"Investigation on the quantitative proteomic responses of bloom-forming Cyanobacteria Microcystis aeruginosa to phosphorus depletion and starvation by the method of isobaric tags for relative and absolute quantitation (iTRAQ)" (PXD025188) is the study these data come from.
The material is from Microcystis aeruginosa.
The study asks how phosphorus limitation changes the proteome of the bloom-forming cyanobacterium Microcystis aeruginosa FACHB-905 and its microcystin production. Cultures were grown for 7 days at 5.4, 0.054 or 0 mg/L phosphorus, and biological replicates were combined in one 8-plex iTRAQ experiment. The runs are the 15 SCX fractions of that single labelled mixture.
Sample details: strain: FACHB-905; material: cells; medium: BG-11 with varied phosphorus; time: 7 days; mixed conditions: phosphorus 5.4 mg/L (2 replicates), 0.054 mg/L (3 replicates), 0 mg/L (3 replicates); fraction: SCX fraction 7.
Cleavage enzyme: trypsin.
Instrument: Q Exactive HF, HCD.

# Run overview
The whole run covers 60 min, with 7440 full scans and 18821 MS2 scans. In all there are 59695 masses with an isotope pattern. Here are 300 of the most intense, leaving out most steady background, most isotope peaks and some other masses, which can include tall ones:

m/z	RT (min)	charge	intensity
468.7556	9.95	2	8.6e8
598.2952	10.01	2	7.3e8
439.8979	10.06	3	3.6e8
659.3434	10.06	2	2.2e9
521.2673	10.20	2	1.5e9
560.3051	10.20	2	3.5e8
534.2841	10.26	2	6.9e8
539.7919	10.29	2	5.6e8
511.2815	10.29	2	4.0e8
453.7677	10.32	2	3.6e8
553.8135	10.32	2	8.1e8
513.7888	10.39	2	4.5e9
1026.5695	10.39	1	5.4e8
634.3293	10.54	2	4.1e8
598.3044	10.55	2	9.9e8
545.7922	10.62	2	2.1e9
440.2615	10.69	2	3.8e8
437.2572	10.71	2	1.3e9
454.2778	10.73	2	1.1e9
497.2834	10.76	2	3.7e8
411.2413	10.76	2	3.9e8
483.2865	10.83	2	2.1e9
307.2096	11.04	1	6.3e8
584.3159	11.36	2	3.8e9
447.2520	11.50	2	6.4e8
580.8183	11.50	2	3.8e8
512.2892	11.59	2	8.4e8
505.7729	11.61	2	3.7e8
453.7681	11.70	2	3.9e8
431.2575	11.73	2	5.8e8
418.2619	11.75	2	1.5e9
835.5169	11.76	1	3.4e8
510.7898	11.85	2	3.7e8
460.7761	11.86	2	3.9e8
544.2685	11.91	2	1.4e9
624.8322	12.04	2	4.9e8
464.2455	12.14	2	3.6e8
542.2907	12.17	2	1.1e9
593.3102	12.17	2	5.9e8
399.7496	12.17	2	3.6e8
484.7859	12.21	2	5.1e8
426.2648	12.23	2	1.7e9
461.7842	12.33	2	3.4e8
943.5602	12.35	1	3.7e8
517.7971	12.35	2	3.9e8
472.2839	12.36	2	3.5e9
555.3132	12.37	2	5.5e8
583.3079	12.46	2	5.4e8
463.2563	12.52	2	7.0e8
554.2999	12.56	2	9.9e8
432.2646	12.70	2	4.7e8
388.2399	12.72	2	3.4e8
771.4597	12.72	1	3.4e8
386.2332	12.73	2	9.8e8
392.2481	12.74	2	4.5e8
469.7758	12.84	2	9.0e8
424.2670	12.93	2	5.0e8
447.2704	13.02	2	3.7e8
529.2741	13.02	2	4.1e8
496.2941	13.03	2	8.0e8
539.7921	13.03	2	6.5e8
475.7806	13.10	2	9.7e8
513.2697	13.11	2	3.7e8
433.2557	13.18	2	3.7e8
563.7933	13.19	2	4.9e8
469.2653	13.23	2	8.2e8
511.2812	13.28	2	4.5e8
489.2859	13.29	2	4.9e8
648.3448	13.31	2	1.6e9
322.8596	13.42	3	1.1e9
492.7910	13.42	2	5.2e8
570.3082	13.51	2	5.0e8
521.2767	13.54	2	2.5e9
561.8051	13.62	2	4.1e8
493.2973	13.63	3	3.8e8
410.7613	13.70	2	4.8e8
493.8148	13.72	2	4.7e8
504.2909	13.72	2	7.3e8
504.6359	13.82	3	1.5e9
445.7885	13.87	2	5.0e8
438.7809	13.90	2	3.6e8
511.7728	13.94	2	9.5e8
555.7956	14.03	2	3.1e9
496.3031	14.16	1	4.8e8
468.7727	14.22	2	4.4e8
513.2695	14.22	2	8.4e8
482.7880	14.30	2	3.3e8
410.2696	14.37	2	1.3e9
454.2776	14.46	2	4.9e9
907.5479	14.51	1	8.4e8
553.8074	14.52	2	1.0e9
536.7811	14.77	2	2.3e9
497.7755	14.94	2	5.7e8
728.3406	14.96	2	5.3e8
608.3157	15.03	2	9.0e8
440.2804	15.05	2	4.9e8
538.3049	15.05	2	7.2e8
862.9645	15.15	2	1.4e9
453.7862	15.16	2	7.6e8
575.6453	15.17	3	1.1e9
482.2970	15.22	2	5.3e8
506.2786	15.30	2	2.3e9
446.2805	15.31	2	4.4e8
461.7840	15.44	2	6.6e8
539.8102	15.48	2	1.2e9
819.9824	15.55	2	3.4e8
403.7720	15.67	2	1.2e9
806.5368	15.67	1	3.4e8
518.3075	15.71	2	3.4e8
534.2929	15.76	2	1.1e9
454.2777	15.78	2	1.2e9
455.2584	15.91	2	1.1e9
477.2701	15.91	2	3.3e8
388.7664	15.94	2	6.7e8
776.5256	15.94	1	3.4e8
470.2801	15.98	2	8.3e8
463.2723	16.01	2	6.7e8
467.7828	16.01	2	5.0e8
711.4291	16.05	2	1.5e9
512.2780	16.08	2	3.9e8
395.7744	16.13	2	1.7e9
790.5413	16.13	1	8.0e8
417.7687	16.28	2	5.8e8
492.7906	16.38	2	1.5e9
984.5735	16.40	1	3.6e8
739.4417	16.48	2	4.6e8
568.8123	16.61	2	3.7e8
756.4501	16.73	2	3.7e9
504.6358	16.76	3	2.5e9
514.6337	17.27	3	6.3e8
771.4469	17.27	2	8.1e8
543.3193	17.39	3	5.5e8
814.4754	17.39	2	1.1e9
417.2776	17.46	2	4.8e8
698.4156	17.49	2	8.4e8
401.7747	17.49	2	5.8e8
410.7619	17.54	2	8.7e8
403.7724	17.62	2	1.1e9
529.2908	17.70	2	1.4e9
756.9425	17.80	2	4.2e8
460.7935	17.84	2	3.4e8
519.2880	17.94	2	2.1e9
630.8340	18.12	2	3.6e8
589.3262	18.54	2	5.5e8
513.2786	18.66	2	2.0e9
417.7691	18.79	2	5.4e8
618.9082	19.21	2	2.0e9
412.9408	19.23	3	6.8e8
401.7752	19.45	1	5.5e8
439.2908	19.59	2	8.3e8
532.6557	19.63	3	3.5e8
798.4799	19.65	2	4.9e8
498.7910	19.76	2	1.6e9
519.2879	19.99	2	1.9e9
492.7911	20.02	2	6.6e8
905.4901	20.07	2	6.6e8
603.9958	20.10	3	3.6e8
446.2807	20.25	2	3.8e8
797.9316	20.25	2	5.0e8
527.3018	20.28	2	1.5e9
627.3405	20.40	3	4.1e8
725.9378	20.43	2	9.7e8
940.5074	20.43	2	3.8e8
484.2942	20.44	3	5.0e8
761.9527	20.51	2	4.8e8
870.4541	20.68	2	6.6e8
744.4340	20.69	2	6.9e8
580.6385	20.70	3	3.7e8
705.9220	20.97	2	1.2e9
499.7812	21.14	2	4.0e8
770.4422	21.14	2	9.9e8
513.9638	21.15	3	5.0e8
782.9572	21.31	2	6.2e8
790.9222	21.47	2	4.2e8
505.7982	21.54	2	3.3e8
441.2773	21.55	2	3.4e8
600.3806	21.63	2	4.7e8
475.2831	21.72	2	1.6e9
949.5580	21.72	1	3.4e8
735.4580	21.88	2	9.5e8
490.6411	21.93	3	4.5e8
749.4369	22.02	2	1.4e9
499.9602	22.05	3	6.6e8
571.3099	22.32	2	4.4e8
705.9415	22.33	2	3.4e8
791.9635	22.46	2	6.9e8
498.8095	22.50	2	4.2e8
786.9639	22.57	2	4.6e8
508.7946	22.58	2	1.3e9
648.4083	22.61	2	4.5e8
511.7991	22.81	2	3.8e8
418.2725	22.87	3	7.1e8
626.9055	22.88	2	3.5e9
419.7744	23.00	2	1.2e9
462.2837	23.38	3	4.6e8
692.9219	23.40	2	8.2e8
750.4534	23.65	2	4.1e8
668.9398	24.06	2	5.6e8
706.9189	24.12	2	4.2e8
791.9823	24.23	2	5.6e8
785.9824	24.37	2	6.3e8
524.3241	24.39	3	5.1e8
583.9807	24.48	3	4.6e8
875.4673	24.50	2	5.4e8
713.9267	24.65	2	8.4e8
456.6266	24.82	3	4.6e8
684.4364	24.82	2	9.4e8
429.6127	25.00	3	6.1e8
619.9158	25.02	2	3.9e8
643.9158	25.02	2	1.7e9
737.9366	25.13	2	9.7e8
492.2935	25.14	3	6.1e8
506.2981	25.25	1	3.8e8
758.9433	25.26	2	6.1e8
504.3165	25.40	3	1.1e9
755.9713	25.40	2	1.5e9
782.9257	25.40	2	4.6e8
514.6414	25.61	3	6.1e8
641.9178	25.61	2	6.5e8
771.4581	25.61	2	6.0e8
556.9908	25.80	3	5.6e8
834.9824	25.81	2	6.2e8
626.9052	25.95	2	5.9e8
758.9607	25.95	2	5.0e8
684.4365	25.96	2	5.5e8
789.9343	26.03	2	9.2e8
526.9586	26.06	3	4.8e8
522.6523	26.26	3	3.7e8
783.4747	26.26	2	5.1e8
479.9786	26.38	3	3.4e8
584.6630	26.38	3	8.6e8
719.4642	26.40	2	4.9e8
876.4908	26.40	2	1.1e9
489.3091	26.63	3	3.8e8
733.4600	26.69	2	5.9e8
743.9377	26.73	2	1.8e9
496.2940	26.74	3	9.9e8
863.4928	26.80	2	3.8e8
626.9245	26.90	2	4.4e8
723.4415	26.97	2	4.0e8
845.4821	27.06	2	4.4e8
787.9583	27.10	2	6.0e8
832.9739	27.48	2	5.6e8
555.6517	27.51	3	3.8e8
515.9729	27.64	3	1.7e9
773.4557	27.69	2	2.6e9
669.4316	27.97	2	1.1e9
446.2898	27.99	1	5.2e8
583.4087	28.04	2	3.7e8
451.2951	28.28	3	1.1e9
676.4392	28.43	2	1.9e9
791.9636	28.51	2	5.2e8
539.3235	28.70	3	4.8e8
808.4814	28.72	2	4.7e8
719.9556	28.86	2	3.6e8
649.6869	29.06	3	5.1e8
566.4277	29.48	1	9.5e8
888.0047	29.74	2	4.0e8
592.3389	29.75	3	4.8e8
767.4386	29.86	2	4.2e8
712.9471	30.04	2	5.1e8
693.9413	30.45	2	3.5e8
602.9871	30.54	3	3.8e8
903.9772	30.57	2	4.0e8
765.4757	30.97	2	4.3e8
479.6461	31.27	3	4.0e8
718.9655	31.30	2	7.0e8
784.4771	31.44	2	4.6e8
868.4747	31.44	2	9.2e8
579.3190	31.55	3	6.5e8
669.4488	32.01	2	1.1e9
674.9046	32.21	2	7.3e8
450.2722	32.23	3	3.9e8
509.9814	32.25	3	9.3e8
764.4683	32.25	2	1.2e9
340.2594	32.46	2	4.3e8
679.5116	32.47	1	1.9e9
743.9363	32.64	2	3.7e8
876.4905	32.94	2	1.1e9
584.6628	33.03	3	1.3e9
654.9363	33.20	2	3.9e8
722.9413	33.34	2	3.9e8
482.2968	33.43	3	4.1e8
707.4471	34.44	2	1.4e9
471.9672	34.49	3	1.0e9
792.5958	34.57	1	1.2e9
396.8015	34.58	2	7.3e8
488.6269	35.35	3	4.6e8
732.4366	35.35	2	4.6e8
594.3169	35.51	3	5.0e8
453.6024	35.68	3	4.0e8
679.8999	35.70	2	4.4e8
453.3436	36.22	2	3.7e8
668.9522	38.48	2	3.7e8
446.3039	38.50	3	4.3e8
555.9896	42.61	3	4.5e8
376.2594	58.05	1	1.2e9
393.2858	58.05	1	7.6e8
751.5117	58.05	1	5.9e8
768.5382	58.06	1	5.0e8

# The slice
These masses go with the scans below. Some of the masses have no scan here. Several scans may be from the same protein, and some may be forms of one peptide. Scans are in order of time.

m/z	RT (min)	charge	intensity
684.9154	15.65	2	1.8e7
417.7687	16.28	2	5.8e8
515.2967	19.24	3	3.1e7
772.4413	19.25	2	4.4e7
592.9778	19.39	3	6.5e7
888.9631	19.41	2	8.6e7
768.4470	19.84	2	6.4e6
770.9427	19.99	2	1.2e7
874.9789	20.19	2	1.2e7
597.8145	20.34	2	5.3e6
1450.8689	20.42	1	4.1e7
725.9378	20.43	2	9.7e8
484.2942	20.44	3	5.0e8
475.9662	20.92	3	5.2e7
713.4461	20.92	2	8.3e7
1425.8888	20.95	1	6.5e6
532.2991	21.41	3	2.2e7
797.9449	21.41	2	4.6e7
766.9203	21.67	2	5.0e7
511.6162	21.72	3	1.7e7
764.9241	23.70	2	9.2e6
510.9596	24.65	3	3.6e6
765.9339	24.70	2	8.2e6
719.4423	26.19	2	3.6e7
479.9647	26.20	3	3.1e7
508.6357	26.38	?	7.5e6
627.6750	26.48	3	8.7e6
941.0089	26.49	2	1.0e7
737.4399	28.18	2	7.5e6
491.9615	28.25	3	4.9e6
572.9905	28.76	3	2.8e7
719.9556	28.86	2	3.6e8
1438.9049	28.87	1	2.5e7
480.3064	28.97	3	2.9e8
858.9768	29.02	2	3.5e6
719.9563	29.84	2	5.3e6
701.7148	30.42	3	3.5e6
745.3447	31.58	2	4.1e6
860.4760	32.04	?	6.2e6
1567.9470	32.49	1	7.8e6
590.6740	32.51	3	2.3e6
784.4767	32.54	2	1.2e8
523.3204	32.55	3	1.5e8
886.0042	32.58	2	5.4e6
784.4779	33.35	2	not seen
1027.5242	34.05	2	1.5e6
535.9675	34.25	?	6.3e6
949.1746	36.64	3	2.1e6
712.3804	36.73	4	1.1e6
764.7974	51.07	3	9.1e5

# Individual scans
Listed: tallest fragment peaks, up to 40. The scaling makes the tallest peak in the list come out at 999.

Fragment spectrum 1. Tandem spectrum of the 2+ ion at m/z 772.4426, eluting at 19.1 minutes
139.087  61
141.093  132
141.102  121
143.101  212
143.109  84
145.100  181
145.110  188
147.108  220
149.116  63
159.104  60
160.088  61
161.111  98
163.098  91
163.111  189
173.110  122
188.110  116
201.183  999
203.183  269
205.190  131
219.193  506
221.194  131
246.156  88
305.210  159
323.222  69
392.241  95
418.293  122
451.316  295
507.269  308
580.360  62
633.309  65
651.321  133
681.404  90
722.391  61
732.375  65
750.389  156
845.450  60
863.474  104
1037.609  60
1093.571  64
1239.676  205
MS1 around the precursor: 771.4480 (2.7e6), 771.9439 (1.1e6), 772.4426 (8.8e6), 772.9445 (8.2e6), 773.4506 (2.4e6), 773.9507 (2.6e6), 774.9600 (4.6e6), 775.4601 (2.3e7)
Fragment ions: y1 +K(itraq8) 451.316; y2 +E 580.360; y3 +T 681.404; y7 1037.609; b1 +(itraq8)-S 392.241; b2 +D 507.269; b4 +GS 651.321; b5 +V 750.389; b6 +L 863.474; b8 +TE 1093.571; b4-H2O 633.309; b5-H2O 732.375; a5 722.391; intact tag 305.210
Peptide candidates:
#1 (itraq8)-SDGSVLTEK(itraq8): 99%
Protein: Phosphoglycerate mutase (MAE_05990, B0JPB0)

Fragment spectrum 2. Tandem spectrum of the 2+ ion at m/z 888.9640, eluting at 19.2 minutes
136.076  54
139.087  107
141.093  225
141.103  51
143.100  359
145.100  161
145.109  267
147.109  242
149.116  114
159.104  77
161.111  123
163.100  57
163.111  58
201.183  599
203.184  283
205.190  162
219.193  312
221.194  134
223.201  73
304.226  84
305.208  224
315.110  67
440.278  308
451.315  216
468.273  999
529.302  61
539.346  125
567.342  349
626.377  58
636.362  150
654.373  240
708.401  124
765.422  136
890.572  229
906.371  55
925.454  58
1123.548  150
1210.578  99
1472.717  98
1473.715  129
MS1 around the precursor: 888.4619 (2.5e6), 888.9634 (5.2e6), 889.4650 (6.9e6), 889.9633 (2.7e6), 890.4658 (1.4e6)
Fragment ions: y1 +K(itraq8) 451.315; y3 +PC(cam) 708.401; y4 +G 765.422; y5 +C(cam) 925.454; y7 +PT 1123.548; y8 +S 1210.578; b1 +(itraq8)-Y 468.273; b2 +V 567.342; b3 +S 654.373; b3-H2O 636.362; a1 440.278; a2 539.346; a3 626.377; C(cam)GP internal 315.110; imm. Y 136.076; intact tag 305.208
Peptide candidates:
#1 (itraq8)-YVSPTC(cam)GPC(cam)K(itraq8): 99%
Protein: Thioredoxin reductase (MAE_52800, B0JY64)

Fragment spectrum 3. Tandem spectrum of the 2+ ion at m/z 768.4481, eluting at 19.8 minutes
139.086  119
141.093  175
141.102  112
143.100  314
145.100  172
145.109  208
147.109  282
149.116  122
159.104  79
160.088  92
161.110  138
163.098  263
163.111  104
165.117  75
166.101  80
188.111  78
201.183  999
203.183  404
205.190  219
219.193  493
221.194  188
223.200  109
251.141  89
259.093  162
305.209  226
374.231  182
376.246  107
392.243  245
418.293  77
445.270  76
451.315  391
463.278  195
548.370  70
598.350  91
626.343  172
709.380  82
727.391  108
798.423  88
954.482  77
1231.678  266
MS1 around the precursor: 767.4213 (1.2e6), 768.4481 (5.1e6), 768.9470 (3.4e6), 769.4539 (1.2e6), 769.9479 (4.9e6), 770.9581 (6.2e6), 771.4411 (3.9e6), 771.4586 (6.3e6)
Fragment ions: y1 +K(itraq8) 451.315; b1 +(itraq8)-S 392.243; b2 +A 463.278; b3 +Y 626.343; b4 +T 727.391; b5 +A 798.423; b2-H2O 445.270; b4-H2O 709.380; b7-H2O 954.482; a3 598.350; intact tag 305.209
Peptide candidates:
#1 (itraq8)-SAYTASSLK(itraq8): 99%
Protein: Ferric uptake regulation protein (fur, B0JNV0)

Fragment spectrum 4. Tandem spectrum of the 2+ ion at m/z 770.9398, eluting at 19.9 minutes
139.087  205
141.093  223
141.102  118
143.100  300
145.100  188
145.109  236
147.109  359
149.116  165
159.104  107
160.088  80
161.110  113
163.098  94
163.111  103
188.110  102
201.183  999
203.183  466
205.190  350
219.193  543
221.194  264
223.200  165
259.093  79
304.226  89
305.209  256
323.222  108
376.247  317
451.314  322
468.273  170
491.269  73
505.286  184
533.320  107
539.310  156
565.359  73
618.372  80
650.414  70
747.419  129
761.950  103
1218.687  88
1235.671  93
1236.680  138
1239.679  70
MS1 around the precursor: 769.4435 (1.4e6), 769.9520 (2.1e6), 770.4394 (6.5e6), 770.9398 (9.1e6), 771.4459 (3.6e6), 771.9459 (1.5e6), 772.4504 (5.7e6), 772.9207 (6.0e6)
Fragment ions: y1 +K(itraq8) 451.314; y3 +GG 565.359; b1 +(itraq8)-A 376.247; b2 +E 505.286; b3 +I 618.372; b4 +E 747.419; intact tag 305.209
Peptide candidates:
#1 (itraq8)-AEIEVEGGK(itraq8) with an M+1 precursor: 80%
Protein: GTPase Obg (obg, B0JI21), if the peptide is right

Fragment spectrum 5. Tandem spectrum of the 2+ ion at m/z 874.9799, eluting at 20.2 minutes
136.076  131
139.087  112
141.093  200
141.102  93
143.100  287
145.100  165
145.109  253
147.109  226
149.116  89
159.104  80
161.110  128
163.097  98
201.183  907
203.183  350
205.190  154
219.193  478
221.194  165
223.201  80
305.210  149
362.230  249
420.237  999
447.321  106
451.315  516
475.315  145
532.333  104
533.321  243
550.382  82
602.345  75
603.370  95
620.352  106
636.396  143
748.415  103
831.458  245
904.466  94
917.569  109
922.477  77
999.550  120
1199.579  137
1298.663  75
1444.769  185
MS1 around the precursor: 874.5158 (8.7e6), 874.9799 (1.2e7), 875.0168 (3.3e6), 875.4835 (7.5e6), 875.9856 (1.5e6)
Fragment ions: y1 +K(itraq8) 451.315; y2 +V 550.382; b1 +(itraq8)-D 420.237; b2 +I 533.321; b3 +S 620.352; b4 +Q 748.415; b6 +SS 922.477; b8 +YN 1199.579; b9 +V 1298.663; b3-H2O 602.345; b6-H2O 904.466; imm. Y 136.076; intact tag 305.210
Peptide candidates:
#1 (itraq8)-DISQSSYNVK(itraq8): 99%
Protein: RNA-binding S4 (MAE_24350, B0JHA5)

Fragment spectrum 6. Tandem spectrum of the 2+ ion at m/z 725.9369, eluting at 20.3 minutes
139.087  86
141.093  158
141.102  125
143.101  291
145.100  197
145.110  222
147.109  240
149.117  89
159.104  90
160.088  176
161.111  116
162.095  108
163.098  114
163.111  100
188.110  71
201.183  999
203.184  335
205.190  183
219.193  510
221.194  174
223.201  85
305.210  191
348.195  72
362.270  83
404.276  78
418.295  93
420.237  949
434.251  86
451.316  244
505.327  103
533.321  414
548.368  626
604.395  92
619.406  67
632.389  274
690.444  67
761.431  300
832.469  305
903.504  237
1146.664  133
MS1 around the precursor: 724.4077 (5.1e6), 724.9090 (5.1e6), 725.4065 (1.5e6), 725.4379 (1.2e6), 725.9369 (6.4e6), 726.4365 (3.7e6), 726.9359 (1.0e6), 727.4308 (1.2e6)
Fragment ions: y1 +K(itraq8) 451.316; y2 +P 548.368; y3 +A 619.406; y4 +A 690.444; b1 +(itraq8)-D 420.237; b2 +L 533.321; b3 +V 632.389; b4 +E 761.431; b5 +A 832.469; b6 +A 903.504; a2 505.327; a3 604.395; intact tag 305.210
Peptide candidates:
#1 (itraq8)-DLVEAAPK(itraq8): 99%
Protein: Large ribosomal subunit protein bL12 (rplL, B3DFA3)

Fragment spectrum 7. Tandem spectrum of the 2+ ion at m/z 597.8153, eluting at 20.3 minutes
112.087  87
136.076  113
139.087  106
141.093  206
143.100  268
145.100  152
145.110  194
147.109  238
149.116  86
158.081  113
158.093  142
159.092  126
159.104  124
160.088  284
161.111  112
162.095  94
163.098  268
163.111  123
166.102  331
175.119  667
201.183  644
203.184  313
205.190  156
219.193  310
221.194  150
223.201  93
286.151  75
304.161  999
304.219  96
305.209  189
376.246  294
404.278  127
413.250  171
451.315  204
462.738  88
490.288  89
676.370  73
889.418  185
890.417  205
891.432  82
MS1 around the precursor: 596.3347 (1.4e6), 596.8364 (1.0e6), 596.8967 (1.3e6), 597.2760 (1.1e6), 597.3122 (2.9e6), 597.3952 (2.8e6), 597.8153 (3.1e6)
Fragment ions: y1 +R 175.119; y2 +E 304.161; b1 +(itraq8)-A 376.246; b3 +GG 490.288; b4 +W 676.370; y1-NH3 158.093; y2-H2O 286.151; imm. R-NH3 112.087; imm. W 159.092; intact tag 305.209
Peptide candidates:
#1 (itraq8)-AGGWVDER with an M+1 precursor: 99%
Protein: Fumarate reductase iron-sulfur subunit (MAE_13670, B0JU01)

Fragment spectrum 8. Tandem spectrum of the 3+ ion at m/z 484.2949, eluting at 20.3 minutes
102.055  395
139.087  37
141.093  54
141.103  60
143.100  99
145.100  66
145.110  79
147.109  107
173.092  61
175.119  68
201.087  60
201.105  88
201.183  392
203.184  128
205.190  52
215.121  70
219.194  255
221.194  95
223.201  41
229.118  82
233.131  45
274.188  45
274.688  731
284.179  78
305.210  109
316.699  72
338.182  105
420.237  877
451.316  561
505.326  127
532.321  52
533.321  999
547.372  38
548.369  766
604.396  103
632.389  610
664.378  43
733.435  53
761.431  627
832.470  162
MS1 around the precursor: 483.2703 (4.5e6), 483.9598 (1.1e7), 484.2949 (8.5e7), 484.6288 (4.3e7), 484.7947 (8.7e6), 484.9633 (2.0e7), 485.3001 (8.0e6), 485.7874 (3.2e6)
Same neutral mass as scan 6, in a different charge state and at about the same time. Recurring here: scan 6's b1, b2, b3, b4, b5, y1 and y2.
Fragment ions: y1 +K(itraq8) 451.316; y2 +P 548.369; y2^2+ 274.688; b1 +(itraq8)-D 420.237; b2 +L 533.321; b3 +V 632.389; b4 +E 761.431; b5 +A 832.470; a2 505.326; a3 604.396; a4 733.435; EA-CO internal 173.092; EA internal 201.087; VE internal 229.118; imm. E 102.055; intact tag 305.210
Peptide candidates:
#1 (itraq8)-DLVEAAPK(itraq8): 99%
Protein: Large ribosomal subunit protein bL12 (rplL, B3DFA3)

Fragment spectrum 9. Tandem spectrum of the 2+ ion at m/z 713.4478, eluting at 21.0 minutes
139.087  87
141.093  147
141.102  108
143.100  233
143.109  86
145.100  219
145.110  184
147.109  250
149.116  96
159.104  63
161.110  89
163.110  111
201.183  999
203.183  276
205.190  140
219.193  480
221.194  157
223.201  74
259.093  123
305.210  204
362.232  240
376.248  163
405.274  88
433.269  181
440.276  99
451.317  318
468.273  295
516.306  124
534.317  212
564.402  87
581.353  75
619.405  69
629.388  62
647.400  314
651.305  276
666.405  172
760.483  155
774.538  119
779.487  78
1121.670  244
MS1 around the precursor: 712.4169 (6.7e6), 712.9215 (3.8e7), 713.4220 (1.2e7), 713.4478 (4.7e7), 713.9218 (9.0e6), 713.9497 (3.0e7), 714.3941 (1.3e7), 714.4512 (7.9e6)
Fragment ions: y1 +K(itraq8) 451.317; y4 +GSA 666.405; y5 +I 779.487; b1 +(itraq8)-G 362.232; b2 +A 433.269; b3 +T 534.317; b4 +L 647.400; b5 +I 760.483; b3-H2O 516.306; b4-H2O 629.388; a2 405.274; a4 619.405; intact tag 305.210
Peptide candidates:
#1 (itraq8)-GATLIGSAK(itraq8): 99%
Protein: Putative modulator of DNA gyrase (MAE_33710, B0JMA8)

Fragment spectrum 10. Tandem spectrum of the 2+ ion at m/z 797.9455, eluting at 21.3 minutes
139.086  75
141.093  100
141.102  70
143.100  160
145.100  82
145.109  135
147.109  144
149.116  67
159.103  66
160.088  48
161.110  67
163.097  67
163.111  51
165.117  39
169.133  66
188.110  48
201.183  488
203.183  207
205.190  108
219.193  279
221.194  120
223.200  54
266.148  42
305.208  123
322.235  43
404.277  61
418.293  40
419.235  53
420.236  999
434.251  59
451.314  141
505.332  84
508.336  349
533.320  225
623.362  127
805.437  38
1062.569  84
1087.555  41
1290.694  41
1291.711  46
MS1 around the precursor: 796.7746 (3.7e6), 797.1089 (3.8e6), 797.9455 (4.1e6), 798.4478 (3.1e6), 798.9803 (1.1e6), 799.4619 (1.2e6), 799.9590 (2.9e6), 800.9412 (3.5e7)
Fragment ions: y1 +K(itraq8) 451.314; y2 +G 508.336; y3 +N(deam) 623.362; y7 1062.569; b1 +(itraq8)-D 420.236; b2 +I 533.320; b7 1087.555; intact tag 305.208
Peptide candidates:
#1 (itraq8)-DIPLNDN(deam)GK(itraq8): 99%
Protein: Phosphoglycerate mutase (MAE_05990, B0JPB0)

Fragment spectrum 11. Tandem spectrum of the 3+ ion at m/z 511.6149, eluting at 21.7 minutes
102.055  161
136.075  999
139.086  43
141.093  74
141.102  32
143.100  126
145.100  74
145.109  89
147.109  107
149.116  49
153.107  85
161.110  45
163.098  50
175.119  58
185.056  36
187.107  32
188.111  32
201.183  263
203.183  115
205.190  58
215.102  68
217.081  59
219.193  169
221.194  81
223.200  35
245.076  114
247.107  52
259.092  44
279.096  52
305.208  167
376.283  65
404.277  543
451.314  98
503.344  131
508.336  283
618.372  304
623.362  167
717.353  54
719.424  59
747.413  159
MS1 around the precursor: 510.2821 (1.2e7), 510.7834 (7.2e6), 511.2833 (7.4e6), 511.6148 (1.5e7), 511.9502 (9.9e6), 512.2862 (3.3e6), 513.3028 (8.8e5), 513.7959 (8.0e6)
Fragment ions: y1 +K(itraq8) 451.314; y2 +G 508.336; y3 +D 623.362; b1 +(itraq8)-V 404.277; b2 +V 503.344; b3 +D 618.372; b4 +E 747.413; a1 376.283; VD-CO internal 187.107; VD internal 215.102; DE-CO internal 217.081; DE internal 245.076; YD internal 279.096; imm. E 102.055; imm. Y 136.075; intact tag 305.208
Peptide candidates:
#1 (itraq8)-VVDEYDGK(itraq8): 95%
Protein: Thioredoxin reductase (MAE_52800, B0JY64)

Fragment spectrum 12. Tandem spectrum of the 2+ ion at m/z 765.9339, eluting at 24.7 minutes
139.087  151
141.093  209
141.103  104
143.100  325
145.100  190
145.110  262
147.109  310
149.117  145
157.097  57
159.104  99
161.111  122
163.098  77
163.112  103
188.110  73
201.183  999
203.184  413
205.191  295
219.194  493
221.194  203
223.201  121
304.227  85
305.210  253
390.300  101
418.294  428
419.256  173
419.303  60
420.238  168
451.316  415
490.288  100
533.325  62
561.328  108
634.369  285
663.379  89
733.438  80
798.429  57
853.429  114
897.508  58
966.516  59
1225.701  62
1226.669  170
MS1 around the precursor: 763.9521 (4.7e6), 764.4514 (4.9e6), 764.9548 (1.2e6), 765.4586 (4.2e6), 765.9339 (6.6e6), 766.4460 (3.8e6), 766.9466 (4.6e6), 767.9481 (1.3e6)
Fragment ions: y1 +K(itraq8) 451.316; y4 +SMQ(deam) 798.429; b1 +(itraq8)-L 418.294; b3 +TD 634.369; b4 +V 733.438; a1 390.300; intact tag 305.210
Peptide candidates:
#1 (itraq8)-LTDVSMQ(deam)K(itraq8): 95%
Protein: RNA-binding S4 (MAE_24350, B0JHA5)

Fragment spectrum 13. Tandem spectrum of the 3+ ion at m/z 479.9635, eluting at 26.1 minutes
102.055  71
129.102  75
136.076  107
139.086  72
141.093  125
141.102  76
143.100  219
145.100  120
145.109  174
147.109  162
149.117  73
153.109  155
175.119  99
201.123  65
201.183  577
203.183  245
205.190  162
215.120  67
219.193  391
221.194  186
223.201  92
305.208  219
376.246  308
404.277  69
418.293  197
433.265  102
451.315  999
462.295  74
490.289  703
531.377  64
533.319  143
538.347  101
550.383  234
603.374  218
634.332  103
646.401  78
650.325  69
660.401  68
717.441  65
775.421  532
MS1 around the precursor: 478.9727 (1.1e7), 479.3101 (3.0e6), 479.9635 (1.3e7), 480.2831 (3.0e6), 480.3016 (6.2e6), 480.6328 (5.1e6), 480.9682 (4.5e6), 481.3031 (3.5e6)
Fragment ions: y1 +K(itraq8) 451.315; y2 +V 550.383; b1 +(itraq8)-A 376.246; b2 +N 490.289; b3 +L 603.374; b5 +GD 775.421; a2 462.295; intact tag 305.208
Peptide candidates:
#1 (itraq8)-ANLGDLVK(itraq8): 99%
Protein: Phasin family protein (MAE_39750, B0JQS8)

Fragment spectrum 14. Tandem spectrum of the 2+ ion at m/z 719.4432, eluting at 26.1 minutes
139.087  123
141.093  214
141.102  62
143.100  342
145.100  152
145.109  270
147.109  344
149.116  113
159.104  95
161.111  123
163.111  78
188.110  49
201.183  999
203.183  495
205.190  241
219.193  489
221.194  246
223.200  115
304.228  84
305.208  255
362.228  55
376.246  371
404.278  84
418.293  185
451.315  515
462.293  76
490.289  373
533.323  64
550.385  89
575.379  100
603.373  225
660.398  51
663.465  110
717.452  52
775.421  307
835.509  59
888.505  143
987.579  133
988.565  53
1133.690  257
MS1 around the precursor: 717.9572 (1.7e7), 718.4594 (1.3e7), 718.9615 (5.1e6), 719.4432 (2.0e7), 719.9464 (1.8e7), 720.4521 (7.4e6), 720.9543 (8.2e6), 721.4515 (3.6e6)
Same neutral mass as scan 13, at another charge and at about the same time. Shared peaks include that scan's b1, b2, b3, b5, y1 and y2.
Fragment ions: y1 +K(itraq8) 451.315; y2 +V 550.385; y3 +L 663.465; y5 +GD 835.509; b1 +(itraq8)-A 376.246; b2 +N 490.289; b3 +L 603.373; b4 +G 660.398; b5 +D 775.421; b6 +L 888.505; b7 +V 987.579; a2 462.293; a3 575.379; intact tag 305.208
Peptide candidates:
#1 (itraq8)-ANLGDLVK(itraq8): 99%
Protein: Phasin family protein (MAE_39750, B0JQS8)

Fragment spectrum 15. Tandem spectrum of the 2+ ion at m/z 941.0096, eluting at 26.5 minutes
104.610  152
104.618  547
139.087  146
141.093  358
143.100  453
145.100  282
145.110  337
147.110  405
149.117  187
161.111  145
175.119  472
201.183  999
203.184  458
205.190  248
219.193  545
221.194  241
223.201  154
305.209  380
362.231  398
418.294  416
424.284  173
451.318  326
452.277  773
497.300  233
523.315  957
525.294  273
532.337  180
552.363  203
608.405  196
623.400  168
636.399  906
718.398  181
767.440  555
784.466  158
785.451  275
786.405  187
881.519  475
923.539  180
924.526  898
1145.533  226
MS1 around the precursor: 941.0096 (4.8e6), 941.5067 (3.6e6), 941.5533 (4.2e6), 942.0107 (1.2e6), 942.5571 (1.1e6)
Fragment ions: y1 +K(itraq8) 451.318; y2 +T 552.363; y3 +A 623.400; b1 +(itraq8)-G 362.231; b2 +Y 525.294; b4 +FN 786.405; b7 +C(cam)AQ 1145.533; a2 497.300; intact tag 305.209
Peptide candidates:
#1 (itraq8)-GYFNC(cam)AQLATK(itraq8): 90%
Protein: 3-oxoacyl-[acyl-carrier-protein] reductase like (MAE_56510, B0JHR1)

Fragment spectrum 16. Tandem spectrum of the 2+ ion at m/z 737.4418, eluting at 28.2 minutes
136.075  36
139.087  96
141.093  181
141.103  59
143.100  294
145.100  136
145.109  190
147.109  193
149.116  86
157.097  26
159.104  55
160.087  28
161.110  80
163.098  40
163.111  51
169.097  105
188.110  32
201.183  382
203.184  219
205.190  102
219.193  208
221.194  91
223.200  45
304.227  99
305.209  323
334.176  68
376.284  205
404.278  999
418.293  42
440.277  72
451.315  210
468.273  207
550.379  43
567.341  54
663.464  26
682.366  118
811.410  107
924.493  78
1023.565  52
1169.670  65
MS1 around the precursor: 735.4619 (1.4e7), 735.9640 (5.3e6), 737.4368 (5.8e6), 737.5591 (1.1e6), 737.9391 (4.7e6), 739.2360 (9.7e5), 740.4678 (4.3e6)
Fragment ions: y1 +K(itraq8) 451.315; y2 +V 550.379; y3 +L 663.464; b1 +(itraq8)-Y 468.273; b2 +V 567.341; b3 +D 682.366; b4 +E 811.410; b5 +L 924.493; b6 +V 1023.565; a1 440.277; imm. Y 136.075; intact tag 305.209
Peptide candidates:
#1 (itraq8)-YVDELVK(itraq8): 99%
Protein: Phasin family protein (MAE_39750, B0JQS8)

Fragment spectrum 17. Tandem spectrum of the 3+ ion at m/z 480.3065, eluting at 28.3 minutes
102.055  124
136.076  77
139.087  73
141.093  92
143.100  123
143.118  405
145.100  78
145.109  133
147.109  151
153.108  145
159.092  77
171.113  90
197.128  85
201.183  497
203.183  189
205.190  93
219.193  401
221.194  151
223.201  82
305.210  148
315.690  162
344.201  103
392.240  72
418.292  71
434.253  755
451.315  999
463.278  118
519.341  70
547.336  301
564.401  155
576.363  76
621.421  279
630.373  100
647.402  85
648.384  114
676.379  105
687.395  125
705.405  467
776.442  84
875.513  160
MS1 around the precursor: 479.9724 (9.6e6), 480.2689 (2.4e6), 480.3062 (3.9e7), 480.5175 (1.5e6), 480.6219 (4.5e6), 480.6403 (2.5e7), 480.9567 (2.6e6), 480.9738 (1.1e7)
Fragment ions: y1 +K(itraq8) 451.315; y2 +L 564.401; y3 +G 621.421; b1 +(itraq8)-E 434.253; b2 +L 547.336; b3 +T 648.384; b4 +G 705.405; b6 +LG 875.513; b3-H2O 630.373; b4-H2O 687.395; a2 519.341; GL-CO internal 143.118; GL internal 171.113; imm. E 102.055; intact tag 305.210
Peptide candidates:
#1 (itraq8)-ELTGLGLK(itraq8): 99%
Protein: Large ribosomal subunit protein bL12 (rplL, B3DFA3)

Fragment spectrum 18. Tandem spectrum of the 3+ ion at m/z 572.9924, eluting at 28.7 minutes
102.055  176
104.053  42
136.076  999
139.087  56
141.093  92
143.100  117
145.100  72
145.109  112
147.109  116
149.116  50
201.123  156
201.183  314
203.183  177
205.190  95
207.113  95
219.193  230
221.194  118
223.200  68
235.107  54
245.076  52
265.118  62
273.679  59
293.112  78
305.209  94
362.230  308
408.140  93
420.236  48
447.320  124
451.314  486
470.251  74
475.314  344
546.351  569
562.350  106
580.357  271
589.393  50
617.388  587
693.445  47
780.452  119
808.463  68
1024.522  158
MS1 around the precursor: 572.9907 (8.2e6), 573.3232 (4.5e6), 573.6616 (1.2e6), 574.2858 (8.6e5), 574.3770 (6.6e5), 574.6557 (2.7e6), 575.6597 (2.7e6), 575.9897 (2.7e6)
Fragment ions: y1 +K(itraq8) 451.314; y2 +E 580.357; y3 +L 693.445; y4 +D 808.463; b1 +(itraq8)-G 362.230; b2 +I 475.314; b3 +A 546.351; b4 +A 617.388; b5 +Y 780.452; b7 +ED 1024.522; y2-H2O 562.350; a2 447.320; a4 589.393; AY-CO internal 207.113; AY internal 235.107; ED internal 245.076; YE-CO internal 265.118; YE internal 293.112; YED internal 408.140; imm. E 102.055; imm. Y 136.076; intact tag 305.209
Peptide candidates:
#1 (itraq8)-GIAAYEDLEK(itraq8): 99%
Protein: mannose-1-phosphate guanylyltransferase (rfbM, B0JXB9)

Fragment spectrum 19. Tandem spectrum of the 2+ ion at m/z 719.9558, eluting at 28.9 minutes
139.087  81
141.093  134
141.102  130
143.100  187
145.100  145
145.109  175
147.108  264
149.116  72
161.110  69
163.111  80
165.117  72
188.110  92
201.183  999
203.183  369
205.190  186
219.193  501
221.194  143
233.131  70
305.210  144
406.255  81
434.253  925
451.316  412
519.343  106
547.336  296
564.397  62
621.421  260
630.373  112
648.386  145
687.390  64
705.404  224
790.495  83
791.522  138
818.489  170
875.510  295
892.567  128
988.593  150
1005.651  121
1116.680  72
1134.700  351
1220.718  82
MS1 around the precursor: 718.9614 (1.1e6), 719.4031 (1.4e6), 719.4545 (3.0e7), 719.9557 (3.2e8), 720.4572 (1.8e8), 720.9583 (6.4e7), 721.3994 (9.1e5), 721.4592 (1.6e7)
Same neutral mass as scan 17, at another charge. Recurring here: scan 17's b1, b2, b3, b4, b6, y1, y2 and y3.
Fragment ions: y1 +K(itraq8) 451.316; y2 +L 564.397; y3 +G 621.421; y5 +GL 791.522; y6 +T 892.567; y7 +L 1005.651; b1 +(itraq8)-E 434.253; b2 +L 547.336; b3 +T 648.386; b4 +G 705.404; b5 +L 818.489; b6 +G 875.510; b7 +L 988.593; b3-H2O 630.373; b4-H2O 687.390; a1 406.255; a2 519.343; a5 790.495; intact tag 305.210
Peptide candidates:
#1 (itraq8)-ELTGLGLK(itraq8): 99%
Protein: Large ribosomal subunit protein bL12 (rplL, B3DFA3)

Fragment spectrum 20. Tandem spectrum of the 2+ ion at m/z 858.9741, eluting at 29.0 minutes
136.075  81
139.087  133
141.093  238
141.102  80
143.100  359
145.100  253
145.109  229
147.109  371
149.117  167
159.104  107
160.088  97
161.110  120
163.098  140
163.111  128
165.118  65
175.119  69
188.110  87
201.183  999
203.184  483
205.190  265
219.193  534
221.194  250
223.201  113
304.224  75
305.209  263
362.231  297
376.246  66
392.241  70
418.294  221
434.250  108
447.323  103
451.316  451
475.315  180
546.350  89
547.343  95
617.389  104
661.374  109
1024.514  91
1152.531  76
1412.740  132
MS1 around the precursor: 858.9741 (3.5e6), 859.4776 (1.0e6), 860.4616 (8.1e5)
Same neutral mass as scan 18, in a different charge state and at about the same time. Recurring here: scan 18's b1, b2, b3, b4, b7 and y1.
Fragment ions: y1 +K(itraq8) 451.316; b1 +(itraq8)-G 362.231; b2 +I 475.315; b3 +A 546.350; b4 +A 617.389; b7 +YED 1024.514; a2 447.323; imm. Y 136.075; intact tag 305.209
Peptide candidates:
#1 (itraq8)-GIAAYEDLEK(itraq8): 90%
Protein: mannose-1-phosphate guanylyltransferase (rfbM, B0JXB9)

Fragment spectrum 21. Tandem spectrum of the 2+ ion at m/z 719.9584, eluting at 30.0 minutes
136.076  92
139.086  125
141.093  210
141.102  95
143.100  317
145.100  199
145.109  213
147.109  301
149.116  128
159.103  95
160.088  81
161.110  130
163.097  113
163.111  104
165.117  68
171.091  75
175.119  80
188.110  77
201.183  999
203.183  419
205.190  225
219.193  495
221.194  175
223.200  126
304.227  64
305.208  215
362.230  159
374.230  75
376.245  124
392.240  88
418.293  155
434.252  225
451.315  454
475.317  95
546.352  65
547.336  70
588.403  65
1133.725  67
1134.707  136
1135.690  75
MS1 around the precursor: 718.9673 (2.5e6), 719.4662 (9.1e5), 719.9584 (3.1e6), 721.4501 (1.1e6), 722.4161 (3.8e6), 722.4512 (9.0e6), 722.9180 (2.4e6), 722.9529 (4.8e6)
The same neutral mass as scan 17, at another charge, but 2 min later. The peaks in common include that scan's b1, b2 and y1.
Fragment ions: y1 +K(itraq8) 451.315; b1 +(itraq8)-E 434.252; b2 +L 547.336
Peptide candidates:
#1 (itraq8)-ELTGLGLK(itraq8): 85%
Protein: Large ribosomal subunit protein bL12 (rplL, B3DFA3)

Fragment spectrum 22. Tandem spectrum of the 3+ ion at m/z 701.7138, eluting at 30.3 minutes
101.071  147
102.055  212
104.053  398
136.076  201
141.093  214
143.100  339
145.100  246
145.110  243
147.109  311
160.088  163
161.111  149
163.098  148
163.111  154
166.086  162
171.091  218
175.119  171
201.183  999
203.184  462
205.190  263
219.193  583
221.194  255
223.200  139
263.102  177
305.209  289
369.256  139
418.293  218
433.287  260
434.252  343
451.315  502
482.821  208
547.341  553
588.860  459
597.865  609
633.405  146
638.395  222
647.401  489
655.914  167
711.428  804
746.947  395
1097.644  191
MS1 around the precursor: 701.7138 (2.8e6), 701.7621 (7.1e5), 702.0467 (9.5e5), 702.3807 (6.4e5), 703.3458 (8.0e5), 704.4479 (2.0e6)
Fragment ions: y1 +F 166.086; b1^2+ +(itraq8)-K(itraq8) 369.256; b2^2+ +Q 433.287; b3^2+ +V 482.821; b4^2+ +E 547.341; b5^2+ +T 597.865; b6^2+ +V 647.401; b7^2+ +Q 711.428; b8^2+ +A 746.947; y2-NH3 263.102; b5-H2O^2+ 588.860; b6-H2O^2+ 638.395; imm. Q 101.071; imm. E 102.055; imm. M 104.053; intact tag 305.209
Peptide candidates:
#1 (itraq8)-K(itraq8)QVETVQAAEMNF: 99%
Protein: Cytochrome f (petA, B0JXB8)

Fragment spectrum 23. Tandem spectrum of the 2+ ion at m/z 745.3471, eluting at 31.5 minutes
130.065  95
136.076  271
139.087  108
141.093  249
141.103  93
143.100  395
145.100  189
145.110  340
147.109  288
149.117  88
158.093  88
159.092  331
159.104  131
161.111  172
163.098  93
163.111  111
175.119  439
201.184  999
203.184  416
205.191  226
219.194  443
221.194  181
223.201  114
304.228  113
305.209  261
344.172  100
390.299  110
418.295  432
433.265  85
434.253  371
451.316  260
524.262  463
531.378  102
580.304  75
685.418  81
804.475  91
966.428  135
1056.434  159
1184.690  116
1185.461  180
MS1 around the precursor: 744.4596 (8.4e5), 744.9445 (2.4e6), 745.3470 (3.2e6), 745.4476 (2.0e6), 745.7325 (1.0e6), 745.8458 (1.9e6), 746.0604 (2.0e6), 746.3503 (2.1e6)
Fragment ions: y1 +R 175.119; y3 +YW 524.262; y7 1056.434; b1 +(itraq8)-E 434.253; b5 966.428; y1-NH3 158.093; y2-NH3 344.172; imm. Y 136.076; imm. W 159.092
Peptide candidates:
#1 (itraq8)-EWC(cam)ADYWR: 90%
Protein: Sulfatase-modifying factor enzyme-like domain-containing protein (MAE_23970, B0JH67)

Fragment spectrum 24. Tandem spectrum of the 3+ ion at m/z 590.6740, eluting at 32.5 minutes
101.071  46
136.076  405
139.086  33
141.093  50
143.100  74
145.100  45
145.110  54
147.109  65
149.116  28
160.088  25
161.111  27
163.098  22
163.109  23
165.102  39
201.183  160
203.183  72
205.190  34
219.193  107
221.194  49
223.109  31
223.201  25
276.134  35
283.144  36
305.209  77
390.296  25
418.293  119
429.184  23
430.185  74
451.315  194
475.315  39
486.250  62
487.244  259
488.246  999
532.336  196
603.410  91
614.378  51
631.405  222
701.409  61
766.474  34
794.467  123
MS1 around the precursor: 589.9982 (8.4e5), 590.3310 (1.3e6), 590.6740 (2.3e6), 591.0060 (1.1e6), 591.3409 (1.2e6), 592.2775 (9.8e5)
Fragment ions: y1 +K(itraq8) 451.315; y2 +Y 614.378; y3 +S 701.409; b1 +(itraq8)-L 418.293; b2 +G 475.315; b3 +G 532.336; b4 +V 631.405; b5 +Y 794.467; a1 390.296; a4 603.410; a5 766.474; imm. Q 101.071; imm. Y 136.076; intact tag 305.209
Peptide candidates:
#1 (itraq8)-LGGVYFQSYK(itraq8): 99%
Protein: Cytochrome f (petA, B0JXB8)

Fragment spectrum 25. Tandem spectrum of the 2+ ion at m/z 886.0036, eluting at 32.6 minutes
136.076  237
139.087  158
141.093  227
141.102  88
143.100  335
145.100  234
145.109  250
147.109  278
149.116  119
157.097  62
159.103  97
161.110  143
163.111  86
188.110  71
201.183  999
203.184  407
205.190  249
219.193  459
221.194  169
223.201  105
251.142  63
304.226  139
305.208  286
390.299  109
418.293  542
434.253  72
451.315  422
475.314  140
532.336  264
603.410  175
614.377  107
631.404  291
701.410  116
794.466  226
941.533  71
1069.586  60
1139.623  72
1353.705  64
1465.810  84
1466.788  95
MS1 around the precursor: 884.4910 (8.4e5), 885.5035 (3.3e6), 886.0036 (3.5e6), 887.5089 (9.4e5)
Fragment ions: y1 +K(itraq8) 451.315; y2 +Y 614.377; y3 +S 701.410; b1 +(itraq8)-L 418.293; b2 +G 475.314; b3 +G 532.336; b4 +V 631.404; b5 +Y 794.466; b6 +F 941.533; b7 +Q 1069.586; a1 390.299; a4 603.410; imm. Y 136.076; intact tag 305.208
Peptide candidates:
#1 (itraq8)-LGGVYFQSYK(itraq8) with an M+1 precursor: 99%
Protein: Cytochrome f (petA, B0JXB8)

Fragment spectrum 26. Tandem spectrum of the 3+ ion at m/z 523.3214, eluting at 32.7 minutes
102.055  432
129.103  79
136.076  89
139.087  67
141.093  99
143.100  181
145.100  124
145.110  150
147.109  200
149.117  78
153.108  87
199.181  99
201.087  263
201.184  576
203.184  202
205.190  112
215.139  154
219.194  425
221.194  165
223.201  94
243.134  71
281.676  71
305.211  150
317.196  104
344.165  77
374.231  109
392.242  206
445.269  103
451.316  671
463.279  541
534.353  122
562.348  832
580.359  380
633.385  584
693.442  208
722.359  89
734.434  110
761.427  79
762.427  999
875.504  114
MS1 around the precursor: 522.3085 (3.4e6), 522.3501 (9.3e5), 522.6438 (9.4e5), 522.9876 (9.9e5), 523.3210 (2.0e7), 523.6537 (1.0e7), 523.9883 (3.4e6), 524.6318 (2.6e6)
Fragment ions: y1 +K(itraq8) 451.316; y2 +E 580.359; y3 +L 693.442; b1 +(itraq8)-S 392.242; b2 +A 463.279; b3 +V 562.348; b4 +A 633.385; b5 +E 762.427; b6 +I 875.504; y2-H2O^2+ 281.676; b2-H2O 445.269; a3 534.353; a5 734.434; AE internal 201.087; EI-CO internal 215.139; EI internal 243.134; imm. E 102.055; intact tag 305.211
Peptide candidates:
#1 (itraq8)-SAVAEILEK(itraq8): 99%
Protein: Large ribosomal subunit protein bL12 (rplL, B3DFA3)

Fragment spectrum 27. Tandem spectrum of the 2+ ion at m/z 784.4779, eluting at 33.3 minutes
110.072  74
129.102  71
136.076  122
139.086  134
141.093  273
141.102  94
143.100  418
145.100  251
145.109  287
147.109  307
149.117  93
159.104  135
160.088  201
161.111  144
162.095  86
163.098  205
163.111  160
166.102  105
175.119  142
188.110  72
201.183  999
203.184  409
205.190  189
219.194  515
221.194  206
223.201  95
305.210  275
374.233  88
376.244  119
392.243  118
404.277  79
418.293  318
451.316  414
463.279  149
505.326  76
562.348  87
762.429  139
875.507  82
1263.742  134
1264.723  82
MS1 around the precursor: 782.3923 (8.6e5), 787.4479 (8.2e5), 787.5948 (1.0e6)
Same neutral mass as scan 26, at another charge. Shared peaks include scan 26's b1, b2, b3, b5, b6 and y1.
Fragment ions: y1 +K(itraq8) 451.316; b1 +(itraq8)-S 392.243; b2 +A 463.279; b3 +V 562.348; b5 +AE 762.429; b6 +I 875.507; intact tag 305.210
Peptide candidates:
#1 (itraq8)-SAVAEILEK(itraq8): 90%
Protein: Large ribosomal subunit protein bL12 (rplL, B3DFA3)

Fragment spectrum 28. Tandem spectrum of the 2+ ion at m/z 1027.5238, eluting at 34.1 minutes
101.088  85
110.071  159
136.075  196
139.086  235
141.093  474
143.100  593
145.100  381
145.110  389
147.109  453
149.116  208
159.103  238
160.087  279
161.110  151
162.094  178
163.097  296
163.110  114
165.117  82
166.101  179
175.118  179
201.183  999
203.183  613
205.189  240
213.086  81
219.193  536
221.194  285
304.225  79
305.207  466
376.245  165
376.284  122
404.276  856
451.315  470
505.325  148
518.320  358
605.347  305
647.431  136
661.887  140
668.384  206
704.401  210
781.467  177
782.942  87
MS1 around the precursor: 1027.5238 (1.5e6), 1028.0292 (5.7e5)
Fragment ions: -
Peptide candidates: unknown

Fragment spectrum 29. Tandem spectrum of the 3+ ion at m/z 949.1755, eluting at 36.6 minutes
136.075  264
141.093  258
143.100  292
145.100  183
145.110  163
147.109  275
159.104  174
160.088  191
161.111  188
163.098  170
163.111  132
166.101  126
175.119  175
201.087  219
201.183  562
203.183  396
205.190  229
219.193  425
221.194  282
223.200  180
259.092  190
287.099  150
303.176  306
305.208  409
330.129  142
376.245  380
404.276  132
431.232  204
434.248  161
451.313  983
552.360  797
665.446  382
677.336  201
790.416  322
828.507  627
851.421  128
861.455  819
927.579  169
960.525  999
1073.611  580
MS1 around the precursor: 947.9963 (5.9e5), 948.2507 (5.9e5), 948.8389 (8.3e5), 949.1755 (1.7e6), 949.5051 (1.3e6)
Fragment ions: y1 +K(itraq8) 451.313; y2 +T 552.360; y3 +L 665.446; y4 +Y 828.507; y5 +V 927.579; b1 +(itraq8)-E 434.248; b3 +EN 677.336; b4 +L 790.416; b5 +A 861.455; b6 +V 960.525; b7 +I 1073.611; AE internal 201.087; EE internal 259.092; AEE internal 330.129; imm. Y 136.075; intact tag 305.208
Peptide candidates:
#1 (itraq8)-EENLAVIGGGDSAAEEAVYLTK(itraq8) with an M+1 precursor: 99%
Protein: Thioredoxin reductase (MAE_52800, B0JY64)

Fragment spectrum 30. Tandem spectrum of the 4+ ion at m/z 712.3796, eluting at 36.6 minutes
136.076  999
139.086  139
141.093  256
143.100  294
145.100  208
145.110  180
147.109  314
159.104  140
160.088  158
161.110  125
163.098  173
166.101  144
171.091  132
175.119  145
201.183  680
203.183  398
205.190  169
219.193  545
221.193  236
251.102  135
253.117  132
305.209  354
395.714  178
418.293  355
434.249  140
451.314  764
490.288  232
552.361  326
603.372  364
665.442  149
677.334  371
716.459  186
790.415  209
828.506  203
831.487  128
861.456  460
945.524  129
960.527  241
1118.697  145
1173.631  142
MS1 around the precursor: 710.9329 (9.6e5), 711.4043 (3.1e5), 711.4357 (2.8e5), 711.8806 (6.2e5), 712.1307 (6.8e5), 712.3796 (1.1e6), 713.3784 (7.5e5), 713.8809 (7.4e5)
Fragment ions: y1 +K(itraq8) 451.314; y2 +T 552.361; y3 +L 665.442; y4 +Y 828.506; b1 +(itraq8)-E 434.249; b3 +EN 677.334; b4 +L 790.415; b5 +A 861.456; b6 +V 960.527; imm. Y 136.076; intact tag 305.209
Peptide candidates:
#1 (itraq8)-EENLAVIGGGDSAAEEAVYLTK(itraq8) with an M+2 precursor: 90%
Protein: Thioredoxin reductase (MAE_52800, B0JY64)

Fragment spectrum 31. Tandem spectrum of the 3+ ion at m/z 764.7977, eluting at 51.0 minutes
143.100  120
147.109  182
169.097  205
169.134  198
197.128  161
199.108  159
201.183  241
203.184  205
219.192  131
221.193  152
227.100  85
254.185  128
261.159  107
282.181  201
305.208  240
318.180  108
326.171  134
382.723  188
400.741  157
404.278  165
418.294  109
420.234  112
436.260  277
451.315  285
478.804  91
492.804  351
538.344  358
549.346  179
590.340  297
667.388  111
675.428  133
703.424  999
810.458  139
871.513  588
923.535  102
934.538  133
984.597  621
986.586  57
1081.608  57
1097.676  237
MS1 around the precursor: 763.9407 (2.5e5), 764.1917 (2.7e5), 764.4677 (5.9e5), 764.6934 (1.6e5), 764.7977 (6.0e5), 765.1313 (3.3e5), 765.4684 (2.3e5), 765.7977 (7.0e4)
Fragment ions: y1 +K(itraq8) 451.315; y2 +S 538.344; y3 +E 667.388; y4^2+ +P 382.723; y6 +GL 934.538; y7 +F 1081.608; b1 +(itraq8)-D 420.234; b3 +LG 590.340; b4 +I 703.424; b6 +PA 871.513; b7 +I 984.597; b8 +I 1097.676; a4 675.428; PA internal 169.097; PE-CO internal 199.108; PE internal 227.100; LF internal 261.159; IPA internal 282.181; LFG internal 318.180; intact tag 305.208
Peptide candidates:
#1 (itraq8)-DLGIPAIILFGLPESK(itraq8) with an M+1 precursor: 99%
Protein: Delta-aminolevulinic acid dehydratase (hemB, B0JQT0)

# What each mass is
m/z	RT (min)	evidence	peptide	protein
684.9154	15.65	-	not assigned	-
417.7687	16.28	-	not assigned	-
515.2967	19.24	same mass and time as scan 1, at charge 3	(itraq8)-SDGSVLTEK(itraq8)	Phosphoglycerate mutase (B0JPB0)
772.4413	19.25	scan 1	(itraq8)-SDGSVLTEK(itraq8)	Phosphoglycerate mutase (B0JPB0)
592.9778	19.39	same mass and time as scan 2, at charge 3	(itraq8)-YVSPTC(cam)GPC(cam)K(itraq8)	Thioredoxin reductase (B0JY64)
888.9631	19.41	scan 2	(itraq8)-YVSPTC(cam)GPC(cam)K(itraq8)	Thioredoxin reductase (B0JY64)
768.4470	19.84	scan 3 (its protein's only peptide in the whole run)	(itraq8)-SAYTASSLK(itraq8)	fur (rests on one peptide)
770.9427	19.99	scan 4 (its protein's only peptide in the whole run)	(itraq8)-AEIEVEGGK(itraq8) with an M+1 precursor (uncertain)	obg, if the peptide is right (rests on one peptide)
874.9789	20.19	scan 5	(itraq8)-DISQSSYNVK(itraq8)	RNA-binding S4 (B0JHA5)
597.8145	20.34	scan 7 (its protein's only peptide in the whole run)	(itraq8)-AGGWVDER with an M+1 precursor	Fumarate reductase iron-sulfur subunit (B0JU01) (rests on one peptide)
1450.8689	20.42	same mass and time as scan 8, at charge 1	(itraq8)-DLVEAAPK(itraq8)	rplL
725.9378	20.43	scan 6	(itraq8)-DLVEAAPK(itraq8)	rplL
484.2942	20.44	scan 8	(itraq8)-DLVEAAPK(itraq8)	rplL
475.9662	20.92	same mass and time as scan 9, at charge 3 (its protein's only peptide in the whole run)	(itraq8)-GATLIGSAK(itraq8)	Putative modulator of DNA gyrase (B0JMA8) (rests on one peptide)
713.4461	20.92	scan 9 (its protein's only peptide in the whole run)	(itraq8)-GATLIGSAK(itraq8)	Putative modulator of DNA gyrase (B0JMA8) (rests on one peptide)
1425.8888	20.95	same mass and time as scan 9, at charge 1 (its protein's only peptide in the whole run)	(itraq8)-GATLIGSAK(itraq8)	Putative modulator of DNA gyrase (B0JMA8) (rests on one peptide)
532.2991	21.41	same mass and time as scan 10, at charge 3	(itraq8)-DIPLNDN(deam)GK(itraq8)	Phosphoglycerate mutase (B0JPB0)
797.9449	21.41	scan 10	(itraq8)-DIPLNDN(deam)GK(itraq8)	Phosphoglycerate mutase (B0JPB0)
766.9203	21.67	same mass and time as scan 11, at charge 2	(itraq8)-VVDEYDGK(itraq8)	Thioredoxin reductase (B0JY64)
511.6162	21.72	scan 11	(itraq8)-VVDEYDGK(itraq8)	Thioredoxin reductase (B0JY64)
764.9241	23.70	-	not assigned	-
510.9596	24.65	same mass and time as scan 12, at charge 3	(itraq8)-LTDVSMQ(deam)K(itraq8)	RNA-binding S4 (B0JHA5)
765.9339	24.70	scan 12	(itraq8)-LTDVSMQ(deam)K(itraq8)	RNA-binding S4 (B0JHA5)
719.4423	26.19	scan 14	(itraq8)-ANLGDLVK(itraq8)	Phasin family protein (B0JQS8)
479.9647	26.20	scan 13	(itraq8)-ANLGDLVK(itraq8)	Phasin family protein (B0JQS8)
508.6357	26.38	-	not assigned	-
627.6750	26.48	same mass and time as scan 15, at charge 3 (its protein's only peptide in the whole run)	(itraq8)-GYFNC(cam)AQLATK(itraq8)	3-oxoacyl-[acyl-carrier-protein] reductase like (B0JHR1) (rests on one peptide)
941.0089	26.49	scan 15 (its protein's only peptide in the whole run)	(itraq8)-GYFNC(cam)AQLATK(itraq8)	3-oxoacyl-[acyl-carrier-protein] reductase like (B0JHR1) (rests on one peptide)
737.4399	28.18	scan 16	(itraq8)-YVDELVK(itraq8)	Phasin family protein (B0JQS8)
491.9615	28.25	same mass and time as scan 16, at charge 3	(itraq8)-YVDELVK(itraq8)	Phasin family protein (B0JQS8)
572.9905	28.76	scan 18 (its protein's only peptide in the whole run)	(itraq8)-GIAAYEDLEK(itraq8)	rfbM (rests on one peptide)
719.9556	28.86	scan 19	(itraq8)-ELTGLGLK(itraq8)	rplL
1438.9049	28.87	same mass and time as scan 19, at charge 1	(itraq8)-ELTGLGLK(itraq8)	rplL
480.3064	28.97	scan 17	(itraq8)-ELTGLGLK(itraq8)	rplL
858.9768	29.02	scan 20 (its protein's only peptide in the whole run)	(itraq8)-GIAAYEDLEK(itraq8)	rfbM (rests on one peptide)
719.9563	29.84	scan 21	(itraq8)-ELTGLGLK(itraq8)	rplL
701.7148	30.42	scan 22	(itraq8)-K(itraq8)QVETVQAAEMNF	petA
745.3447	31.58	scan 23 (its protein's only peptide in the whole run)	(itraq8)-EWC(cam)ADYWR	Sulfatase-modifying factor enzyme-like domain-containing protein (B0JH67) (rests on one peptide)
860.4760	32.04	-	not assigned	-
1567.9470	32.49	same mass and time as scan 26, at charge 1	(itraq8)-SAVAEILEK(itraq8)	rplL
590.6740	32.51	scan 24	(itraq8)-LGGVYFQSYK(itraq8)	petA
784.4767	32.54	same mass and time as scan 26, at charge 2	(itraq8)-SAVAEILEK(itraq8)	rplL
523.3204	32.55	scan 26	(itraq8)-SAVAEILEK(itraq8)	rplL
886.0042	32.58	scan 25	(itraq8)-LGGVYFQSYK(itraq8) with an M+1 precursor	petA
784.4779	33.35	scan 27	(itraq8)-SAVAEILEK(itraq8)	rplL
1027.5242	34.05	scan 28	not assigned	-
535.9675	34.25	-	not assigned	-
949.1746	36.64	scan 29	(itraq8)-EENLAVIGGGDSAAEEAVYLTK(itraq8) with an M+1 precursor	Thioredoxin reductase (B0JY64)
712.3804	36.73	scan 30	(itraq8)-EENLAVIGGGDSAAEEAVYLTK(itraq8) with an M+2 precursor	Thioredoxin reductase (B0JY64)
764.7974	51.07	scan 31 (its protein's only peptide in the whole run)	(itraq8)-DLGIPAIILFGLPESK(itraq8) with an M+1 precursor	hemB (rests on one peptide)

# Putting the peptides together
- Scans 1 and 10: 2 peptides of Phosphoglycerate mutase (MAE_05990, B0JPB0). These scans cover residues 21-29 and 245-253 of its 441 residues.
- Scans 2, 11, 29 and 30: 3 peptides of Thioredoxin reductase (MAE_52800, B0JY64). These scans cover residues 149-170, 372-381 and 390-397 of its 452 residues.
- Scans 5 and 12: 2 peptides of RNA-binding S4 (MAE_24350, B0JHA5). These scans cover residues 54-61 and 216-225 of its 259 residues.
- Scans 6, 8, 17, 19, 21, 26 and 27: 3 peptides of Large ribosomal subunit protein bL12 (rplL, B3DFA3). These scans cover residues 2-10, 84-91 and 95-102 of its 130 residues.
- Scans 13, 14 and 16: 2 peptides of Phasin family protein (MAE_39750, B0JQS8). These scans cover residues 2-9 and 58-64 of its 121 residues.
- Scans 22, 24 and 25: 2 peptides of Cytochrome f (petA, B0JXB8). These scans cover residues 142-151 and 316-328 of its 328 residues.